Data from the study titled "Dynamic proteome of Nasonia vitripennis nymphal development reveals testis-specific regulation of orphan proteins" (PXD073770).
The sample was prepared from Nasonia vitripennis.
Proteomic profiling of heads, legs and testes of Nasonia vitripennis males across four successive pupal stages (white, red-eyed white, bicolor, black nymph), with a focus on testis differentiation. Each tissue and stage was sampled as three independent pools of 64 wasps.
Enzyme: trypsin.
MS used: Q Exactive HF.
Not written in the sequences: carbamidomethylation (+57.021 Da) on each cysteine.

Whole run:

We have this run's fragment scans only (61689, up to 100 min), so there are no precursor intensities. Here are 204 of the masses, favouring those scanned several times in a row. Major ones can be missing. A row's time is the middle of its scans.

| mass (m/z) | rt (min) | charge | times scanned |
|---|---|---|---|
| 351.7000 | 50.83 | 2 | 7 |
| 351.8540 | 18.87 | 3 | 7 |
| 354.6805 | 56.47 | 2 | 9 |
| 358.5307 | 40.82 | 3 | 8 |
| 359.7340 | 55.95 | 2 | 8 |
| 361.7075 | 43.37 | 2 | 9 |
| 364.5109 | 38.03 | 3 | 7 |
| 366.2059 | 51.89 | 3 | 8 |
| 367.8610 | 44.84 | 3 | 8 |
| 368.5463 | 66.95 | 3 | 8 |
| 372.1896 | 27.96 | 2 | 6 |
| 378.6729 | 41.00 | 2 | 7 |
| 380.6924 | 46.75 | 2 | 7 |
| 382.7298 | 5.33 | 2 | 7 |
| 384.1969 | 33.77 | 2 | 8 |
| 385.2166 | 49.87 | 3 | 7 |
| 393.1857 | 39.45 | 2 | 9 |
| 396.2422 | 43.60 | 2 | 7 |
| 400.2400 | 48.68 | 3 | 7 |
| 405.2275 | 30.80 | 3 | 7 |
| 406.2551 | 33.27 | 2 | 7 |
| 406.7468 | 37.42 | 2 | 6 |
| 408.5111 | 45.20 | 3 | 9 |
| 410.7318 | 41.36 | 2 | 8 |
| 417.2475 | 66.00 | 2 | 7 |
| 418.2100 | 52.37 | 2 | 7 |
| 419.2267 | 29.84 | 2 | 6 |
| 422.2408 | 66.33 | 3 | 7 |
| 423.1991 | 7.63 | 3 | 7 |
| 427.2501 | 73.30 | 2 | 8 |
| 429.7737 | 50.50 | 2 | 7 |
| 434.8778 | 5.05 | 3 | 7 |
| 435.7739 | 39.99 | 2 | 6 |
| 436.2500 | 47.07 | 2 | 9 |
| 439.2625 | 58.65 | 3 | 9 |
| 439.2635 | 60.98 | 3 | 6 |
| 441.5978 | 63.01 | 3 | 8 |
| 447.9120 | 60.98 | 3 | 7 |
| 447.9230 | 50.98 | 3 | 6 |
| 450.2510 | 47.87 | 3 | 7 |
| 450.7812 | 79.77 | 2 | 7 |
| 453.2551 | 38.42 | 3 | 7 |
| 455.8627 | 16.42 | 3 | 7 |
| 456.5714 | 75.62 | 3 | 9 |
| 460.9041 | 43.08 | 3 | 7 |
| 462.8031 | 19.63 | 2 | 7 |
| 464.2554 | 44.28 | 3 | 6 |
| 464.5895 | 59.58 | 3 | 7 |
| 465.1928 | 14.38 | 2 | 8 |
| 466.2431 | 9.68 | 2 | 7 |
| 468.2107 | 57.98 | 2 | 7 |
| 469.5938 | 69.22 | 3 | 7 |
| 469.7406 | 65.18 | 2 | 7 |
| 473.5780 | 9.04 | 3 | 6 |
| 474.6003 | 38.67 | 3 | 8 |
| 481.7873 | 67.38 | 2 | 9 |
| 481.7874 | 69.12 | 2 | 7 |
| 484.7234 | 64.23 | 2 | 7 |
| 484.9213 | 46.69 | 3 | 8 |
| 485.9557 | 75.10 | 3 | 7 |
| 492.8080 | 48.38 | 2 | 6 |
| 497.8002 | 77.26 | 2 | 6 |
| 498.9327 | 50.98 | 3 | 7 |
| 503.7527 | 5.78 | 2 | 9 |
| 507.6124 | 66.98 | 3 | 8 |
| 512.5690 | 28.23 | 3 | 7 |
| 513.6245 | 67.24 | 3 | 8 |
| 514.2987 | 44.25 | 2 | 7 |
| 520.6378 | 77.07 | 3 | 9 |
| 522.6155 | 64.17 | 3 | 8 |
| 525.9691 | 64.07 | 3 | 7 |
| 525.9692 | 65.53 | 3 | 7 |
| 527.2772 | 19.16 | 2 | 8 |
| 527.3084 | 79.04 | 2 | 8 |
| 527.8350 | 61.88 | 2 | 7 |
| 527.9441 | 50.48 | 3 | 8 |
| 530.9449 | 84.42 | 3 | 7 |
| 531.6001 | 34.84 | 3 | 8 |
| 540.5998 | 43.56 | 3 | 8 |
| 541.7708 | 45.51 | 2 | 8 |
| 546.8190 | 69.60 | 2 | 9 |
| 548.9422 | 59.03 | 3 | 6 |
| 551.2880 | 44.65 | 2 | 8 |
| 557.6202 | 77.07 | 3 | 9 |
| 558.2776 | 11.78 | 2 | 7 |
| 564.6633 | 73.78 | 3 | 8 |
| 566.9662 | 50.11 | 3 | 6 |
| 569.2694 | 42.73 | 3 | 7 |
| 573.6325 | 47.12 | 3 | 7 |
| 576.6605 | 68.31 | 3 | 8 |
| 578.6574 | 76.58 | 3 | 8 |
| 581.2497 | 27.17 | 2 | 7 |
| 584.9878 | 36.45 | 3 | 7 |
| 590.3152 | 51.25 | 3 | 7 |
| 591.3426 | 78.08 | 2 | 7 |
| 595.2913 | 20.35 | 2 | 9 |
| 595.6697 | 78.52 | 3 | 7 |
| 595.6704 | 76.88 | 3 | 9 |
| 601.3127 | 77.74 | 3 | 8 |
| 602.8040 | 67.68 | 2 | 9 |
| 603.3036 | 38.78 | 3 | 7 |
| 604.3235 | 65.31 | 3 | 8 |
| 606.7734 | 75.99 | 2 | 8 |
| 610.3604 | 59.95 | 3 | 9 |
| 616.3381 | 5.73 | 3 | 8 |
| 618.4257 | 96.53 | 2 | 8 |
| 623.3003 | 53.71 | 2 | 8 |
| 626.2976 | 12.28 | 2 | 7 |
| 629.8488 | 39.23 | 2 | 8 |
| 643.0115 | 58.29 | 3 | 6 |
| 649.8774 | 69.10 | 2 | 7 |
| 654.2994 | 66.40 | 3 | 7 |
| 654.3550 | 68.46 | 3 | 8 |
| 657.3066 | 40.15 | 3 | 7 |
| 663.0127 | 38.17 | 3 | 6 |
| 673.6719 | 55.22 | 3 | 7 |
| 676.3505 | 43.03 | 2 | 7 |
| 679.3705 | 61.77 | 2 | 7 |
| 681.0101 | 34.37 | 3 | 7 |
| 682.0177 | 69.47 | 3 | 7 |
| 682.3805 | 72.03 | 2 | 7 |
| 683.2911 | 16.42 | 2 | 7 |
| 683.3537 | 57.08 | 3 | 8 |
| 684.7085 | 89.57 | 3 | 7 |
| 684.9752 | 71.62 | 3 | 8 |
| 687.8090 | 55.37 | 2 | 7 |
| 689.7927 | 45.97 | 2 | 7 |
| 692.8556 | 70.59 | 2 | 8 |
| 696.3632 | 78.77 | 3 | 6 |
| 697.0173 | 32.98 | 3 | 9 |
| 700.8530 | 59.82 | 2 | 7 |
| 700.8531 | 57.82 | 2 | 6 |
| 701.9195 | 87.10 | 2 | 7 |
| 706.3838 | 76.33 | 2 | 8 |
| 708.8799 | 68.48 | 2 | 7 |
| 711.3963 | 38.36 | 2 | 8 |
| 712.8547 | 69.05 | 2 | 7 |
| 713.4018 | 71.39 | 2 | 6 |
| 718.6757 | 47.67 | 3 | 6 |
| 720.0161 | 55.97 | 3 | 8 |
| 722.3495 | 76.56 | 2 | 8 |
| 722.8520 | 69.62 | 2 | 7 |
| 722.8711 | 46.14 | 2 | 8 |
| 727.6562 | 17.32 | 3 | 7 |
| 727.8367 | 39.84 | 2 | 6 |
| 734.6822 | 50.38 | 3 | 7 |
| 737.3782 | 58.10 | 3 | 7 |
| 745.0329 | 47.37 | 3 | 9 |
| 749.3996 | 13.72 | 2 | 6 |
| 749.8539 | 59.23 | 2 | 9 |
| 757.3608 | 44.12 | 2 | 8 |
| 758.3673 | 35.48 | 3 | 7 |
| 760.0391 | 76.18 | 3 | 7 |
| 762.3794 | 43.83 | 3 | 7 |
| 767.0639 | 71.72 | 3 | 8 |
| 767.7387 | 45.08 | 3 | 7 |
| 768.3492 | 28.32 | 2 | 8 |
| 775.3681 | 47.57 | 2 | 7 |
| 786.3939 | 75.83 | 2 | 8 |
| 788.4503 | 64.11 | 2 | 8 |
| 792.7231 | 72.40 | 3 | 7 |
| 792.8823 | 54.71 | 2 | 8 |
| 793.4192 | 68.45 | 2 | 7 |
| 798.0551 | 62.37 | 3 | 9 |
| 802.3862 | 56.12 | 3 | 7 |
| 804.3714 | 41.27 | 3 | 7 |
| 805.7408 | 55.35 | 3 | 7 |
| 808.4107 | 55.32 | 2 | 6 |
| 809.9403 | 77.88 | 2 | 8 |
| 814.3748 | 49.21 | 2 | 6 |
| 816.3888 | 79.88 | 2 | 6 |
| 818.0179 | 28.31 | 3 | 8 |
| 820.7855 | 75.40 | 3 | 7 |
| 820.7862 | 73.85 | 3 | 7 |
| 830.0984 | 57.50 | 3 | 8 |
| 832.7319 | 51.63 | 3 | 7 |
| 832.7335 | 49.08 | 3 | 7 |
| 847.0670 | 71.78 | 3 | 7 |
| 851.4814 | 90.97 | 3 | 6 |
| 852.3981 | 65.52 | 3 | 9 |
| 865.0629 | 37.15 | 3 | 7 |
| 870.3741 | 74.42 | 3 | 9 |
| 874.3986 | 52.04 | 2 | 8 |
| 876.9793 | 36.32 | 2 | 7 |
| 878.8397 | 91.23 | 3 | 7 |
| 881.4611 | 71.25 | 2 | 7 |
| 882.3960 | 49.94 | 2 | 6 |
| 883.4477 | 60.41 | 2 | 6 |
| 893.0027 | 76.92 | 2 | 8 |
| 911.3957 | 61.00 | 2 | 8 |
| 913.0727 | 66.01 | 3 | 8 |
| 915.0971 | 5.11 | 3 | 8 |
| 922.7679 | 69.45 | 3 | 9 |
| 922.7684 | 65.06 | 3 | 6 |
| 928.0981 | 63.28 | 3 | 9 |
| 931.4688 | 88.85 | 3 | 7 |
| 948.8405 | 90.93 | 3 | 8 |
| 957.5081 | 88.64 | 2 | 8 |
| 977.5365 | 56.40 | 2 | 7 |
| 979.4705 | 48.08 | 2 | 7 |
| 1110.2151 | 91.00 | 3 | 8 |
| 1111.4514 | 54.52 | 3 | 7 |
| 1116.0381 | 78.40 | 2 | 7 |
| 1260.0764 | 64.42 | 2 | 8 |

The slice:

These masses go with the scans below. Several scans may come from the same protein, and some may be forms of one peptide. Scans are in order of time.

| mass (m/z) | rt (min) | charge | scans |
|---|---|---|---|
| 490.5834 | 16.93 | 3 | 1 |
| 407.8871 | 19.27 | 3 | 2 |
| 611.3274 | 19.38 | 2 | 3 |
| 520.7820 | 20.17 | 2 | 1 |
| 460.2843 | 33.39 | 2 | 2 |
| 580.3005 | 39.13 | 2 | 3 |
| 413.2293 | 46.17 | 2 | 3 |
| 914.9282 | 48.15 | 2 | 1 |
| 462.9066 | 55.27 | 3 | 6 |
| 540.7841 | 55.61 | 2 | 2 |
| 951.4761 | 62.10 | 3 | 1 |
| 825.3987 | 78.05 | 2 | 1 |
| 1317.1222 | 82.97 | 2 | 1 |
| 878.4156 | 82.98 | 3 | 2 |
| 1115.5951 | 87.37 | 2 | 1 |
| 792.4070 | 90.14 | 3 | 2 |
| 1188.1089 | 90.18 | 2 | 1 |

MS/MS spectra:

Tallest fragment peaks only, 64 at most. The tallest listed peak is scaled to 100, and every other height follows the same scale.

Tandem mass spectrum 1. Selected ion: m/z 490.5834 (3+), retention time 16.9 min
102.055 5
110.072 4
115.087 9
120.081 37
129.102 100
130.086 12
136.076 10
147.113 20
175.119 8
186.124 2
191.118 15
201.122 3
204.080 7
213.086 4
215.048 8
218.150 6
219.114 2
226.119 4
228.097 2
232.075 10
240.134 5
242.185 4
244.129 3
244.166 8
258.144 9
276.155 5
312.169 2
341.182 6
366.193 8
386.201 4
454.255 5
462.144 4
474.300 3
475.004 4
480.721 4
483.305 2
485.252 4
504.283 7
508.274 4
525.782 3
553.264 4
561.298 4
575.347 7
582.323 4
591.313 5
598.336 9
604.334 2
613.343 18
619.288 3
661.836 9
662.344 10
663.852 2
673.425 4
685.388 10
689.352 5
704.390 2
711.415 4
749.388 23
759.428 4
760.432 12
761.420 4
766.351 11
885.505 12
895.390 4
Likeliest peptide: FFREADETQKAK
ID confidence: near certain, 99%
Could also be: none found
Protein: glutathione transferase (100116992, K7J2N2)
Annotated peaks: 102.055 imm. E, 120.081 imm. F, 129.102 y1-H2O, 130.086 y1-NH3, 147.113 y1, 201.122 y2-NH3, 218.150 y2, 474.300 y4, 575.347 y5, 661.836 y11 2+, 662.344 y11 2+ isotope, 704.390 y6, 766.351 b6, 895.390 b7

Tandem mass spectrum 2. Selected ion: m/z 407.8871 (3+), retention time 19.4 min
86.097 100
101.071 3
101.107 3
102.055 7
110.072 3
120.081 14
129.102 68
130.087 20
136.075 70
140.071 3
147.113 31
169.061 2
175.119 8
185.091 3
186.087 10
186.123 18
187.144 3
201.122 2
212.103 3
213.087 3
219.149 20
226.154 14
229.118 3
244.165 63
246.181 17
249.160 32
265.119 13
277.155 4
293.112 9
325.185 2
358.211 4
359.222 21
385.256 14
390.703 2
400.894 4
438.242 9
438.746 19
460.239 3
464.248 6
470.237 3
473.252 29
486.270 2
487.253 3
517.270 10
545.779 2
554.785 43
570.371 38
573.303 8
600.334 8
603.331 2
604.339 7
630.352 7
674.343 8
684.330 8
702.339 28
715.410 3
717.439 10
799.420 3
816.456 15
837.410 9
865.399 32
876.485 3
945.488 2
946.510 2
Likeliest peptide: LYETVRSEPK
ID confidence: near certain, 99%
Could also be: none found
Protein: glutathione transferase (100116992, K7J2N2)
Annotated peaks: 86.097 imm. L/I, 101.107 imm. K, 102.055 imm. E, 129.102 y1-H2O, 130.087 y1-NH3, 136.075 imm. Y, 147.113 y1, 201.122 int TV, 226.154 y2-H2O, 244.165 y2, 249.160 a2, 265.119 int YE-CO, 277.155 b2, 293.112 int YE, 358.211 y6 2+, 460.239 y4, 464.248 y8-H2O 2+, 470.237 int RSEP, 473.252 y8 2+, 486.270 int ETVR, 545.779 y9-H2O 2+, 554.785 y9 2+, 715.410 y6, 816.456 y7

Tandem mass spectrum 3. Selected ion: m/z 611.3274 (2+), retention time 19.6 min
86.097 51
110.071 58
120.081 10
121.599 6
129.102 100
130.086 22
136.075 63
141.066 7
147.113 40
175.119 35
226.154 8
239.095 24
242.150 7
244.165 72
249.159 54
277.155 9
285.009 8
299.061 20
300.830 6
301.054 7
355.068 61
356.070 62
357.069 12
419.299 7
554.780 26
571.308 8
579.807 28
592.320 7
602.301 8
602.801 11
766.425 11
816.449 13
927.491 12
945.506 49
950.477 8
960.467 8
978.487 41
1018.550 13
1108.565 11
The same neutral mass as scan 2, in a different charge state and at about the same time. The peaks in common include that scan's b2, y1, y2, y7 and y9 2+.
Likeliest peptide: LYETVRSEPK
ID confidence: near certain, 99%
Could also be: none found
Protein: glutathione transferase (100116992, K7J2N2)
Annotated peaks: 86.097 imm. L/I, 129.102 y1-H2O, 130.086 y1-NH3, 136.075 imm. Y, 147.113 y1, 226.154 y2-H2O, 244.165 y2, 249.159 a2, 277.155 b2, 554.780 y9 2+, 816.449 y7, 927.491 y8-H2O, 945.506 y8, 978.487 b8, 1108.565 y9

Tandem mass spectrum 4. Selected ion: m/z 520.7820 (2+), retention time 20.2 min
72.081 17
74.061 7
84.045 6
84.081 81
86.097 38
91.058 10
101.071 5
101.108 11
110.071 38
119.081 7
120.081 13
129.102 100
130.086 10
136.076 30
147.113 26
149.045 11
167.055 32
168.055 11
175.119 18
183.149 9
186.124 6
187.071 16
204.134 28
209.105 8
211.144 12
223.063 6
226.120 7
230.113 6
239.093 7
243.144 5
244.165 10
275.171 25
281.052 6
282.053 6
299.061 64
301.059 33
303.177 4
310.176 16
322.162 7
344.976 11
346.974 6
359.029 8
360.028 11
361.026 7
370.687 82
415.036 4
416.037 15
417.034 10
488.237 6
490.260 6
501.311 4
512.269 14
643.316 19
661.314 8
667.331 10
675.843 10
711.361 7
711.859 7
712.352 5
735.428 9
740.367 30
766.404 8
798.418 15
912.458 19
Likeliest peptide: KNGGYFVAGK
ID confidence: near certain, 99%
Could also be: none found
Protein: glutathione transferase (100116992, K7J2N2)
Annotated peaks: 72.081 imm. V, 84.081 imm. K-NH3, 101.108 a1, 120.081 imm. F, 129.102 y1-H2O, 130.086 y1-NH3, 136.076 imm. Y, 147.113 y1, 186.124 y2-H2O, 204.134 y2, 226.120 b2-NH3, 243.144 b2, 275.171 y3, 512.269 p-NH3 2+, 798.418 y8, 912.458 y9

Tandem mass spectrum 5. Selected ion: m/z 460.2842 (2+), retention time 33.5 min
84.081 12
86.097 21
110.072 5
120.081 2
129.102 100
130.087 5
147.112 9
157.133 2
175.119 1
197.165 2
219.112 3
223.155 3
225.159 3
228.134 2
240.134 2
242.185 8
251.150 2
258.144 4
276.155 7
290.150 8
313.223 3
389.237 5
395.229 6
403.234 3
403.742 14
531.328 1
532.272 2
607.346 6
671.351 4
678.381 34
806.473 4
Likeliest peptide: LKAFALEK
ID confidence: near certain, 99%
Could also be: none found
Protein: glutathione transferase (100116992, K7J2N2)
Annotated peaks: 84.081 imm. K-NH3, 86.097 imm. L/I, 120.081 imm. F, 129.102 y1-H2O, 130.087 y1-NH3, 147.112 y1, 219.112 int AF, 225.159 b2-NH3, 242.185 b2, 258.144 y2-H2O, 276.155 y2, 290.150 int AFA, 313.223 b3, 389.237 y3, 395.229 y7-NH3 2+, 403.234 int AFAL, 403.742 y7 2+, 531.328 b5, 607.346 y5, 678.381 y6, 806.473 y7

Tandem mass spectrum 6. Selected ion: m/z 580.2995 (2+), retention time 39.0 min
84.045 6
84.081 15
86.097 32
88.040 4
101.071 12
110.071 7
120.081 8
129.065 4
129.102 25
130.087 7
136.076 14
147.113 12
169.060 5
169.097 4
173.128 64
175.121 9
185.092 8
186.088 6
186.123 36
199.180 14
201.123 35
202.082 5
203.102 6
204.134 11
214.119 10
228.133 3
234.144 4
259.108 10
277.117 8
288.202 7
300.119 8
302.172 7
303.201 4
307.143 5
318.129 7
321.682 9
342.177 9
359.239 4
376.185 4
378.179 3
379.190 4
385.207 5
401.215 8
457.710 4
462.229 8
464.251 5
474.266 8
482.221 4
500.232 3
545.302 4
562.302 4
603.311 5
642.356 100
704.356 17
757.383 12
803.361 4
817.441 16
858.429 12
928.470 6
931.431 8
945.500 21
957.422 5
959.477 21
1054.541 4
Likeliest peptide: SLTTDPGEIAR
ID confidence: near certain, 99%
Could also be: none found
Protein: Ubiquitin carboxyl-terminal hydrolase (100113979, A0A7M7GH14)
Annotated peaks: 84.045 imm. E-H2O, 86.097 imm. L/I, 88.040 imm. D, 173.128 a2, 175.121 y1, 185.092 int TT-H2O, 201.123 b2, 203.102 int TT, 300.119 int TTD-H2O, 302.172 b3, 318.129 int TTD, 321.682 y6 2+, 359.239 y3, 385.207 b4-H2O, 500.232 b5-H2O, 545.302 y5, 642.356 y6, 757.383 y7, 858.429 y8, 959.477 y9, 1054.541 y10-H2O
Probably co-isolated: NVQLTEGEIR, charge 2, m/z 579.81; its peaks: 214.119 b2, 288.202 y2, 342.177 b3, 474.266 y4, 603.311 y5, 704.356 y6, 817.441 y7, 945.500 y8

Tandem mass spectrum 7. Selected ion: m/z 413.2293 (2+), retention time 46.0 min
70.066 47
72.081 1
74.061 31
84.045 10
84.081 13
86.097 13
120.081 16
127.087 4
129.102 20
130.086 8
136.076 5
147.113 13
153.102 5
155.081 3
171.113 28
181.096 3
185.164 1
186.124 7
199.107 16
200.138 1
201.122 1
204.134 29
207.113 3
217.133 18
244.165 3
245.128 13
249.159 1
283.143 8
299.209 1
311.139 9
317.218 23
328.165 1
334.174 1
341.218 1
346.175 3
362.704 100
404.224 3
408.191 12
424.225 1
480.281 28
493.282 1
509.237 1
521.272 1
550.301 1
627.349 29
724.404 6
Likeliest peptide: TPFYLGK
ID confidence: near certain, 99%
Could also be: none found
Protein: glutathione transferase (100116992, K7J2N2)
Annotated peaks: 70.066 imm. P, 74.061 a1, 84.081 imm. K-NH3, 86.097 imm. L/I, 120.081 imm. F, 129.102 y1-H2O, 130.086 y1-NH3, 136.076 imm. Y, 147.113 y1, 171.113 a2, 181.096 b2-H2O, 186.124 y2-H2O, 199.107 b2, 204.134 y2, 217.133 int PF-CO, 245.128 int PF, 283.143 int FY-CO, 299.209 y3-H2O, 311.139 int FY, 317.218 y3, 328.165 b3-H2O, 334.174 int YLG, 346.175 b3, 362.704 y6 2+, 404.224 p-H2O 2+, 408.191 int PFY, 424.225 int FYL, 480.281 y4, 509.237 b4, 521.272 int PFYL, 627.349 y5, 724.404 y6

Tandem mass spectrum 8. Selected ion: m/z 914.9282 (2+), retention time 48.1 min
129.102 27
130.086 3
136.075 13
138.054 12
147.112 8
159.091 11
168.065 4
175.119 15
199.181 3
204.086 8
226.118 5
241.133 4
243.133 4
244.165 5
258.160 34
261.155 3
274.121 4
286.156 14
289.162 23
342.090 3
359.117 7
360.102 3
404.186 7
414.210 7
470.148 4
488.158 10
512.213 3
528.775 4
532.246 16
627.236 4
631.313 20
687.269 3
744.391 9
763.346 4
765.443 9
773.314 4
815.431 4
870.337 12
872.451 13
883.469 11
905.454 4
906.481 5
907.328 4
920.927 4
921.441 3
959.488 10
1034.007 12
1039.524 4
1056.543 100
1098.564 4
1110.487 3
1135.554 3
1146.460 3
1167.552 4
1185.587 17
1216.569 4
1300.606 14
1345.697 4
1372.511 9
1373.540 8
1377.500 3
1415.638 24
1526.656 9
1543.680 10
Likeliest peptide: WVQDDEPSGAIVQDNR
ID confidence: near certain, 99%
Could also be: none found
Protein: Ubiquitin carboxyl-terminal hydrolase (100113979, A0A7M7GH14)
Annotated peaks: 159.091 imm. W, 175.119 y1, 258.160 a2, 286.156 b2, 289.162 y2, 342.090 int DDE-H2O, 359.117 int QDD, 360.102 int DDE, 404.186 y3, 414.210 b3, 488.158 int QDDE, 512.213 b4-NH3, 528.775 y10 2+, 532.246 y4, 627.236 b5-NH3, 631.313 y5, 744.391 y6, 763.346 y14-H2O 2+, 773.314 b6, 815.431 y7, 872.451 y8, 959.488 y9, 1039.524 y10-NH3, 1056.543 y10, 1167.552 y11-H2O, 1185.587 y11, 1300.606 y12, 1415.638 y13, 1526.656 y14-NH3, 1543.680 y14

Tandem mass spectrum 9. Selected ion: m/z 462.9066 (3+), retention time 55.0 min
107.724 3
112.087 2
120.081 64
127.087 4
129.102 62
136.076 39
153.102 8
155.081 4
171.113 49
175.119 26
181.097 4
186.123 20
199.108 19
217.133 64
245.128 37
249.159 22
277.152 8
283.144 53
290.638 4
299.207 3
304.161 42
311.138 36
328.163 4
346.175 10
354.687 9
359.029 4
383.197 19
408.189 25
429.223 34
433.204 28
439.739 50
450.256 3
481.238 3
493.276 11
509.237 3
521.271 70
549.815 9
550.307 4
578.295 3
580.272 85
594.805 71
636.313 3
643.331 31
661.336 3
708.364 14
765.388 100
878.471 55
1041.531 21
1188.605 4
Relative to scan 7, this peptide measures about 561.25 Da heavier. The peaks in common include that scan's b2, b3 and b4. Moved by the same mass: scan 7's y1 to 708.364 (y5 here), y2 to 765.388 (y6 here), y3 to 878.471 (y7 here), y4 to 1041.531 (y8 here), y5 to 1188.605 (y9 here).
Likeliest peptide: TPFYLGKFEER
ID confidence: near certain, 99%
Could also be: none found
Protein: glutathione transferase (100116992, K7J2N2)
Annotated peaks: 112.087 imm. R-NH3, 120.081 imm. F, 136.076 imm. Y, 171.113 a2, 175.119 y1, 181.097 b2-H2O, 186.123 int GK, 199.108 b2, 217.133 int PF-CO, 245.128 int PF, 249.159 int YL-CO, 277.152 int YL, 283.144 int FY-CO, 290.638 y4 2+, 299.207 int LGK, 304.161 y2, 311.138 int FY, 328.163 b3-H2O, 346.175 b3, 354.687 y5 2+, 383.197 y6 2+, 408.189 int PFY, 429.223 y10 3+, 433.204 y3, 439.739 y7 2+, 509.237 b4, 521.271 y8 2+, 578.295 int PFYLG, 580.272 y4, 594.805 y9 2+, 643.331 y10 2+, 661.336 b6-H2O, 708.364 y5, 765.388 y6, 878.471 y7, 1041.531 y8, 1188.605 y9

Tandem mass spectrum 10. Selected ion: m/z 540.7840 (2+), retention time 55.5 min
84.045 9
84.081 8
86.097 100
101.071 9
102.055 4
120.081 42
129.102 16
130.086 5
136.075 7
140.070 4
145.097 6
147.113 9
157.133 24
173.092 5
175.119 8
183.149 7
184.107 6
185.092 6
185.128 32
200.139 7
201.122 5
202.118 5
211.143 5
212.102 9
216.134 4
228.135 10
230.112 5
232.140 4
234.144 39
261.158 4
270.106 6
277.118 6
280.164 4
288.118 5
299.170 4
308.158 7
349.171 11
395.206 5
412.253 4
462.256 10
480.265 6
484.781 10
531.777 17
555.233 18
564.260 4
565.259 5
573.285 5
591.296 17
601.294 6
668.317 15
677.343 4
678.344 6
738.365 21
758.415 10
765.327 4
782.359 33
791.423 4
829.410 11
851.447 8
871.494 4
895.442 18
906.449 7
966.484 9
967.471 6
Likeliest peptide: QTLFEIDSK
ID confidence: near certain, 99%
Could also be: none found
Protein: Ubiquitin carboxyl-terminal hydrolase (100113979, A0A7M7GH14)
Annotated peaks: 84.045 imm. E-H2O, 84.081 imm. K-NH3, 86.097 imm. L/I, 101.071 a1, 102.055 imm. E, 120.081 imm. F, 129.102 y1-H2O, 130.086 y1-NH3, 147.113 y1, 202.118 a2, 212.102 b2-H2O, 216.134 y2-H2O, 230.112 b2, 234.144 y2, 261.158 int LF, 277.118 int FE, 349.171 y3, 462.256 y4, 531.777 p-H2O 2+, 573.285 y5-H2O, 591.296 y5, 601.294 b5-H2O, 738.365 y6, 829.410 b7-H2O, 851.447 y7
Probably co-isolated: IAINICYGR, charge 2, m/z 540.29; its peaks: 175.119 y1, 185.128 b2, 232.140 y2, 395.206 y3, 412.253 b4, 555.233 y4, 668.317 y5, 782.359 y6, 895.442 y7, 966.484 y8

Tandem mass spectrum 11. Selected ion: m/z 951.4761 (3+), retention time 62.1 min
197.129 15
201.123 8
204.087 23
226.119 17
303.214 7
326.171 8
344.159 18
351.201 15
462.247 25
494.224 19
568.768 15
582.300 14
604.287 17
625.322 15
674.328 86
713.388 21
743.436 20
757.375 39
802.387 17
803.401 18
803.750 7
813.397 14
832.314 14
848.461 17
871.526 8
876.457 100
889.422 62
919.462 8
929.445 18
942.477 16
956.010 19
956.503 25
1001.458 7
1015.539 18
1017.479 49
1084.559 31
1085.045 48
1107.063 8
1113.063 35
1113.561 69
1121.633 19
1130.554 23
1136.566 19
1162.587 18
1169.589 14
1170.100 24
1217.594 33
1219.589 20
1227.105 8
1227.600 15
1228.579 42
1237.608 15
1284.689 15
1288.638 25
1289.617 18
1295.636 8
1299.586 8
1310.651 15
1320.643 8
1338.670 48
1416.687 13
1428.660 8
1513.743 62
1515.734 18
Likeliest peptide: EGPIDLGPCPSGDQWVQ[Deamidated]AAKPTIEKR via the M+2 peak
ID confidence: toss-up, 45%
Could also be: EGPIDLGPCPSGDQ[Deamidated]WVQAAKPTIEKR via the M+2 peak (toss-up, 40%)
Protein: Ubiquitin carboxyl-terminal hydrolase (100113979, A0A7M7GH14)
Annotated peaks under the best match: 303.214 y2, 326.171 int PID, 494.224 b5-H2O, 625.322 b6, 743.436 y6, 871.526 y7, 956.503 y17 2+, 1085.045 y19 2+, 1113.561 y20 2+, 1170.100 y21 2+, 1227.600 y22 2+, 1338.670 b25 2+

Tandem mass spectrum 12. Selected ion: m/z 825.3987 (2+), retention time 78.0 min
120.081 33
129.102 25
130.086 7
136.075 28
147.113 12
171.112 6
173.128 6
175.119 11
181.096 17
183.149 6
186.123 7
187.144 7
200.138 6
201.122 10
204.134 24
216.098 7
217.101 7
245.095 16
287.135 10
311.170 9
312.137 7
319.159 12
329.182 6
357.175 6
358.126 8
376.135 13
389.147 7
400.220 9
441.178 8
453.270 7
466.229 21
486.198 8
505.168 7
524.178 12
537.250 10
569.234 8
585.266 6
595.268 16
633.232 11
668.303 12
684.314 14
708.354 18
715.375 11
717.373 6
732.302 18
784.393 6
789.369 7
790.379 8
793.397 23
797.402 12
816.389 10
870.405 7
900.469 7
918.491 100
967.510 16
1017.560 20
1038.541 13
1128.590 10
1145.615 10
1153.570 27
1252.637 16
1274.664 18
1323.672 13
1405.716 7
Likeliest peptide: M[Oxidation]PMEQVPILEFDGK
ID confidence: near certain, 98%
Could also be: none found
Protein: glutathione transferase (100116992, K7J2N2)
Annotated peaks: 120.081 imm. F, 129.102 y1-H2O, 130.086 y1-NH3, 147.113 y1, 181.096 b2-CH4SO, 186.123 y2-H2O, 204.134 y2, 217.101 a2, 245.095 b2, 312.137 b3-CH4SO, 319.159 y3, 357.175 int EQV, 358.126 b3-H2O, 376.135 b3, 389.147 int MEQ, 441.178 b4-CH4SO, 453.270 int PILE, 466.229 y4, 486.198 int PMEQ, 569.234 b5-CH4SO, 585.266 int PMEQV, 595.268 y5, 633.232 b5, 668.303 b6-CH4SO, 708.354 y6, 732.302 b6, 793.397 p-CH4SO 2+, 816.389 p-H2O 2+, 918.491 y8, 1017.560 y9, 1128.590 y10-NH3, 1145.615 y10, 1274.664 y11

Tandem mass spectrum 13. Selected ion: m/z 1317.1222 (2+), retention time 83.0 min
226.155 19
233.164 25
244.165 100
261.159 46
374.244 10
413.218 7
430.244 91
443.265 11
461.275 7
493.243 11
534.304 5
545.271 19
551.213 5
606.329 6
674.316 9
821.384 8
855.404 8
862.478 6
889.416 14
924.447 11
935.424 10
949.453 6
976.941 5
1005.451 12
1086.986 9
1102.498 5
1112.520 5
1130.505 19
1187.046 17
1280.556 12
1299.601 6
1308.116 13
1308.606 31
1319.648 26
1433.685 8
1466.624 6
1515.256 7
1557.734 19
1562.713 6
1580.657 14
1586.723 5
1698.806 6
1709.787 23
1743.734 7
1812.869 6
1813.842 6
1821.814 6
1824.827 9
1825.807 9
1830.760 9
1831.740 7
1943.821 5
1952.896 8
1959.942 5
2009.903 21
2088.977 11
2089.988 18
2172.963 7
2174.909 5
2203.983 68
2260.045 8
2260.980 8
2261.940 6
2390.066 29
Likeliest peptide: FLLSYGGADFEDNRINFEDWPK
ID confidence: near certain, 98%
Could also be: none found
Protein: glutathione transferase (100116992, K7J2N2)
Annotated peaks: 226.155 y2-H2O, 233.164 a2, 244.165 y2, 261.159 b2, 374.244 b3, 413.218 y3-NH3, 430.244 y3, 443.265 b4-H2O, 461.275 b4, 545.271 y4, 606.329 b5-H2O, 674.316 y5, 821.384 y6, 855.404 y13 2+, 924.447 b9, 935.424 y7, 976.941 y16 2+, 1005.451 y17 2+, 1086.986 y18 2+, 1102.498 b19 2+, 1130.505 y19 2+, 1187.046 y20 2+, 1308.116 p-H2O 2+, 1308.606 p-NH3 2+, 1433.685 y11, 1562.713 y12, 1698.806 b15, 1709.787 y13, 1812.869 b16, 1824.827 y14, 1952.896 y16, 1959.942 b17, 2009.903 y17, 2088.977 b18, 2089.988 b18 isotope, 2172.963 y18, 2203.983 b19, 2390.066 b20

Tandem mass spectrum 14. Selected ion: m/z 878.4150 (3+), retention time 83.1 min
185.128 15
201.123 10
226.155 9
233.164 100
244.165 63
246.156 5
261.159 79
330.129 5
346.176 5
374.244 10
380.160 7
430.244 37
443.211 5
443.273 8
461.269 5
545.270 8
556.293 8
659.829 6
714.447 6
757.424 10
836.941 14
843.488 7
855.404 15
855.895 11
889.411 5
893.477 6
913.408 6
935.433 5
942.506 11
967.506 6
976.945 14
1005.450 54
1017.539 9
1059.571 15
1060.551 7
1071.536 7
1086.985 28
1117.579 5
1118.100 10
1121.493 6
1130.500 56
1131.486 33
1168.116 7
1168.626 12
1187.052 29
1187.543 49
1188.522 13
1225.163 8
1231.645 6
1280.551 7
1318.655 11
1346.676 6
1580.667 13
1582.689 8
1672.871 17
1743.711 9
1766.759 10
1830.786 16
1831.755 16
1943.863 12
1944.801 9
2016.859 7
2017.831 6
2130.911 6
The same neutral mass as scan 13, at another charge and at about the same time. Shared peaks include scan 13's y4, y7, y13 2+, y16 2+, y17 2+, y18 2+, y19 2+ and y20 2+.
Likeliest peptide: FLLSYGGADFEDNRINFEDWPK
ID confidence: near certain, 99%
Could also be: none found
Protein: glutathione transferase (100116992, K7J2N2)
Annotated peaks: 201.123 int LS, 226.155 y2-H2O, 233.164 a2, 244.165 y2, 261.159 b2, 374.244 b3, 430.244 y3, 461.269 b4, 545.270 y4, 659.829 y10 2+, 855.404 y13 2+, 935.433 y7, 976.945 y16 2+, 1005.450 y17 2+, 1086.985 y18 2+, 1121.493 y19-H2O 2+, 1130.500 y19 2+, 1187.052 y20 2+, 1187.543 y20 2+ isotope, 1318.655 y10

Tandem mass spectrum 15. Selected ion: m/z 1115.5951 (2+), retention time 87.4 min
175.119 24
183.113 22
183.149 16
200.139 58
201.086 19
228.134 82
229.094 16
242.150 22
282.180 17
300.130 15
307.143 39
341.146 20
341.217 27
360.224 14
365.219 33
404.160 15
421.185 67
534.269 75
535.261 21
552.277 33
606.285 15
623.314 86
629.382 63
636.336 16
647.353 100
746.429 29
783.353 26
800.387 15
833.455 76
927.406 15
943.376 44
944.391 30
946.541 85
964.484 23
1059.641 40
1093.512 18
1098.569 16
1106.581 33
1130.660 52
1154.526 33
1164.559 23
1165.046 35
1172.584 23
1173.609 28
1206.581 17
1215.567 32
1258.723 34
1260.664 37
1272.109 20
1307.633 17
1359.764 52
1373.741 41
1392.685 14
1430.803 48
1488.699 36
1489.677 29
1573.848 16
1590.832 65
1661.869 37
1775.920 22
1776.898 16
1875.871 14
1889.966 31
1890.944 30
Likeliest peptide: QVINNACATQAILSVLLNCK
ID confidence: very likely, 90%
Could also be: none found
Protein: Ubiquitin carboxyl-terminal hydrolase (100113979, A0A7M7GH14)
Annotated peaks: 200.139 a2, 228.134 b2, 229.094 int NN, 300.130 int NNA, 307.143 y2, 341.217 b3, 404.160 y3-NH3, 421.185 y3, 534.269 y4, 552.277 b5-NH3, 623.314 b6-NH3, 647.353 y5, 746.429 y6, 783.353 b7-NH3, 833.455 y7, 946.541 y8, 1106.581 p-H2O 2+, 1130.660 y10, 1154.526 b11-NH3, 1258.723 y11, 1359.764 y12, 1430.803 y13, 1590.832 y14, 1661.869 y15, 1775.920 y16, 1889.966 y17

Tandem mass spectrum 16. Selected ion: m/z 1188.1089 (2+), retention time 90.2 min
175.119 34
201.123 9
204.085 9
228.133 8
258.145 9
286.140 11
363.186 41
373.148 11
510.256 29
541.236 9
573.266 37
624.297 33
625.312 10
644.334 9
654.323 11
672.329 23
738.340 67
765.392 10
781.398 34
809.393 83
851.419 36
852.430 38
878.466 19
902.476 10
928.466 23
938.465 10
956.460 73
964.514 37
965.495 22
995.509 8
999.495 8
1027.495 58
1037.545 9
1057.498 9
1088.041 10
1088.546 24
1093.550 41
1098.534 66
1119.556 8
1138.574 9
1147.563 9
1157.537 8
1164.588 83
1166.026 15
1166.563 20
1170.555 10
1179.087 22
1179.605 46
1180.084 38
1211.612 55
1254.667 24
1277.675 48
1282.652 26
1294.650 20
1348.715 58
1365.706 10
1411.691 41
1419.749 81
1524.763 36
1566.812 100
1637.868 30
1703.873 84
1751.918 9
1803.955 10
Likeliest peptide: LSWADVHFAAIAELINNFSEK
ID confidence: near certain, 99%
Could also be: none found
Protein: glutathione transferase (100116992, K7J2N2)
Annotated peaks: 201.123 b2, 228.133 int IN, 258.145 y2-H2O, 286.140 int ADV, 363.186 y3, 373.148 int WAD, 510.256 y4, 573.266 b5, 624.297 y5, 644.334 a6, 654.323 b6-H2O, 672.329 b6, 738.340 y6, 781.398 a7, 809.393 b7, 851.419 y7, 852.430 y15 2+, 928.466 a8, 956.460 b8, 964.514 y8, 999.495 a9, 1027.495 b9, 1088.041 y19 2+, 1088.546 y19 2+ isotope, 1093.550 y9, 1098.534 b10, 1147.563 y10-NH3, 1164.588 y10, 1179.087 p-H2O 2+, 1179.605 p-NH3 2+, 1211.612 b11, 1254.667 a12, 1277.675 y11, 1282.652 b12, 1348.715 y12, 1411.691 b13, 1419.749 y13, 1524.763 b14, 1566.812 y14, 1637.868 b15, 1703.873 y15, 1751.918 b16

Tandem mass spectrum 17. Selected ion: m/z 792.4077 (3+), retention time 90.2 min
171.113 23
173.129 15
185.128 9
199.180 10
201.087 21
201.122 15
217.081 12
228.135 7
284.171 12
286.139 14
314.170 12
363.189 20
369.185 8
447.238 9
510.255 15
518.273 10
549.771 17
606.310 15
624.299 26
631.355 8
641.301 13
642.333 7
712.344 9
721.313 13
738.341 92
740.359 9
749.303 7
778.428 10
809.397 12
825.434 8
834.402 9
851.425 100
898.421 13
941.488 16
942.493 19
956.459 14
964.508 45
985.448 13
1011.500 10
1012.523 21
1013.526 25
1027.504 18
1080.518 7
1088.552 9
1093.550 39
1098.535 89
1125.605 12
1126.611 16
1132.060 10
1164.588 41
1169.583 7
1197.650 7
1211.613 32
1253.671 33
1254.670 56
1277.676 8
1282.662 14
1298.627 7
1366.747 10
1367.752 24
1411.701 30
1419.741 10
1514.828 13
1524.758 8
Same neutral mass as scan 16, in a different charge state and at about the same time. The peaks in common include scan 16's y5, y6, y7, y8, y9, y10, y11 and y13.
Likeliest peptide: LSWADVHFAAIAELINNFSEK
ID confidence: near certain, 99%
Could also be: none found
Protein: glutathione transferase (100116992, K7J2N2)
Annotated peaks: 173.129 a2, 185.128 int AI, 201.087 int AE, 201.122 b2, 217.081 int SE, 228.135 int IN, 286.139 int ADV, 314.170 int IAE, 363.189 y3, 369.185 b3-H2O, 510.255 y4, 549.771 b10 2+, 606.310 b11 2+, 624.299 y5, 721.313 y6-NH3, 738.341 y6, 809.397 b7, 834.402 y7-NH3, 851.425 y7, 956.459 b8, 964.508 y8, 1027.504 b9, 1080.518 b10-H2O, 1093.550 y9, 1098.535 b10, 1164.588 y10, 1211.613 b11, 1277.676 y11, 1282.662 b12, 1411.701 b13, 1419.741 y13, 1524.758 b14

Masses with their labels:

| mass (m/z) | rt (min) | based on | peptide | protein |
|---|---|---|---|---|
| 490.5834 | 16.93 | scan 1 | FFREADETQKAK | glutathione transferase (K7J2N2) |
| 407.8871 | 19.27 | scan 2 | LYETVRSEPK | glutathione transferase (K7J2N2) |
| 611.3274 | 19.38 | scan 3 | LYETVRSEPK | glutathione transferase (K7J2N2) |
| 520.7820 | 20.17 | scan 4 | KNGGYFVAGK | glutathione transferase (K7J2N2) |
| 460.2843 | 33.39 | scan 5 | LKAFALEK | glutathione transferase (K7J2N2) |
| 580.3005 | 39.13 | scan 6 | SLTTDPGEIAR | Ubiquitin carboxyl-terminal hydrolase (A0A7M7GH14) |
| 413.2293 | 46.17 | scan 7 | TPFYLGK | glutathione transferase (K7J2N2) |
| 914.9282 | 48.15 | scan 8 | WVQDDEPSGAIVQDNR | Ubiquitin carboxyl-terminal hydrolase (A0A7M7GH14) |
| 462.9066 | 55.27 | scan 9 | TPFYLGKFEER | glutathione transferase (K7J2N2) |
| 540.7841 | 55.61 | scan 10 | QTLFEIDSK | Ubiquitin carboxyl-terminal hydrolase (A0A7M7GH14) |
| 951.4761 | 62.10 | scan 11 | EGPIDLGPCPSGDQWVQ[Deamidated]AAKPTIEKR via the M+2 peak (uncertain) | Ubiquitin carboxyl-terminal hydrolase (A0A7M7GH14) |
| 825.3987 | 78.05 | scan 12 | M[Oxidation]PMEQVPILEFDGK | glutathione transferase (K7J2N2) |
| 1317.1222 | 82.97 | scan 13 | FLLSYGGADFEDNRINFEDWPK | glutathione transferase (K7J2N2) |
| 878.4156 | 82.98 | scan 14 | FLLSYGGADFEDNRINFEDWPK | glutathione transferase (K7J2N2) |
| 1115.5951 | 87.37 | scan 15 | QVINNACATQAILSVLLNCK | Ubiquitin carboxyl-terminal hydrolase (A0A7M7GH14) |
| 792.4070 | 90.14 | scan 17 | LSWADVHFAAIAELINNFSEK | glutathione transferase (K7J2N2) |
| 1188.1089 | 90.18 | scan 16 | LSWADVHFAAIAELINNFSEK | glutathione transferase (K7J2N2) |

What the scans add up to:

- Scans 1, 2, 3, 4, 5, 7, 9, 12, 13, 14, 16 and 17: 9 peptides of glutathione transferase (100116992, K7J2N2). These scans cover residues 20-41, 46-59, 105-135, 138-168 and 180-189 of its 202 residues.
- Scans 6, 8, 10, 11 and 15: 5 peptides of Ubiquitin carboxyl-terminal hydrolase (100113979, A0A7M7GH14). These scans cover residues 58-73, 82-101, 146-154, 183-208 and 237-247 of its 311 residues.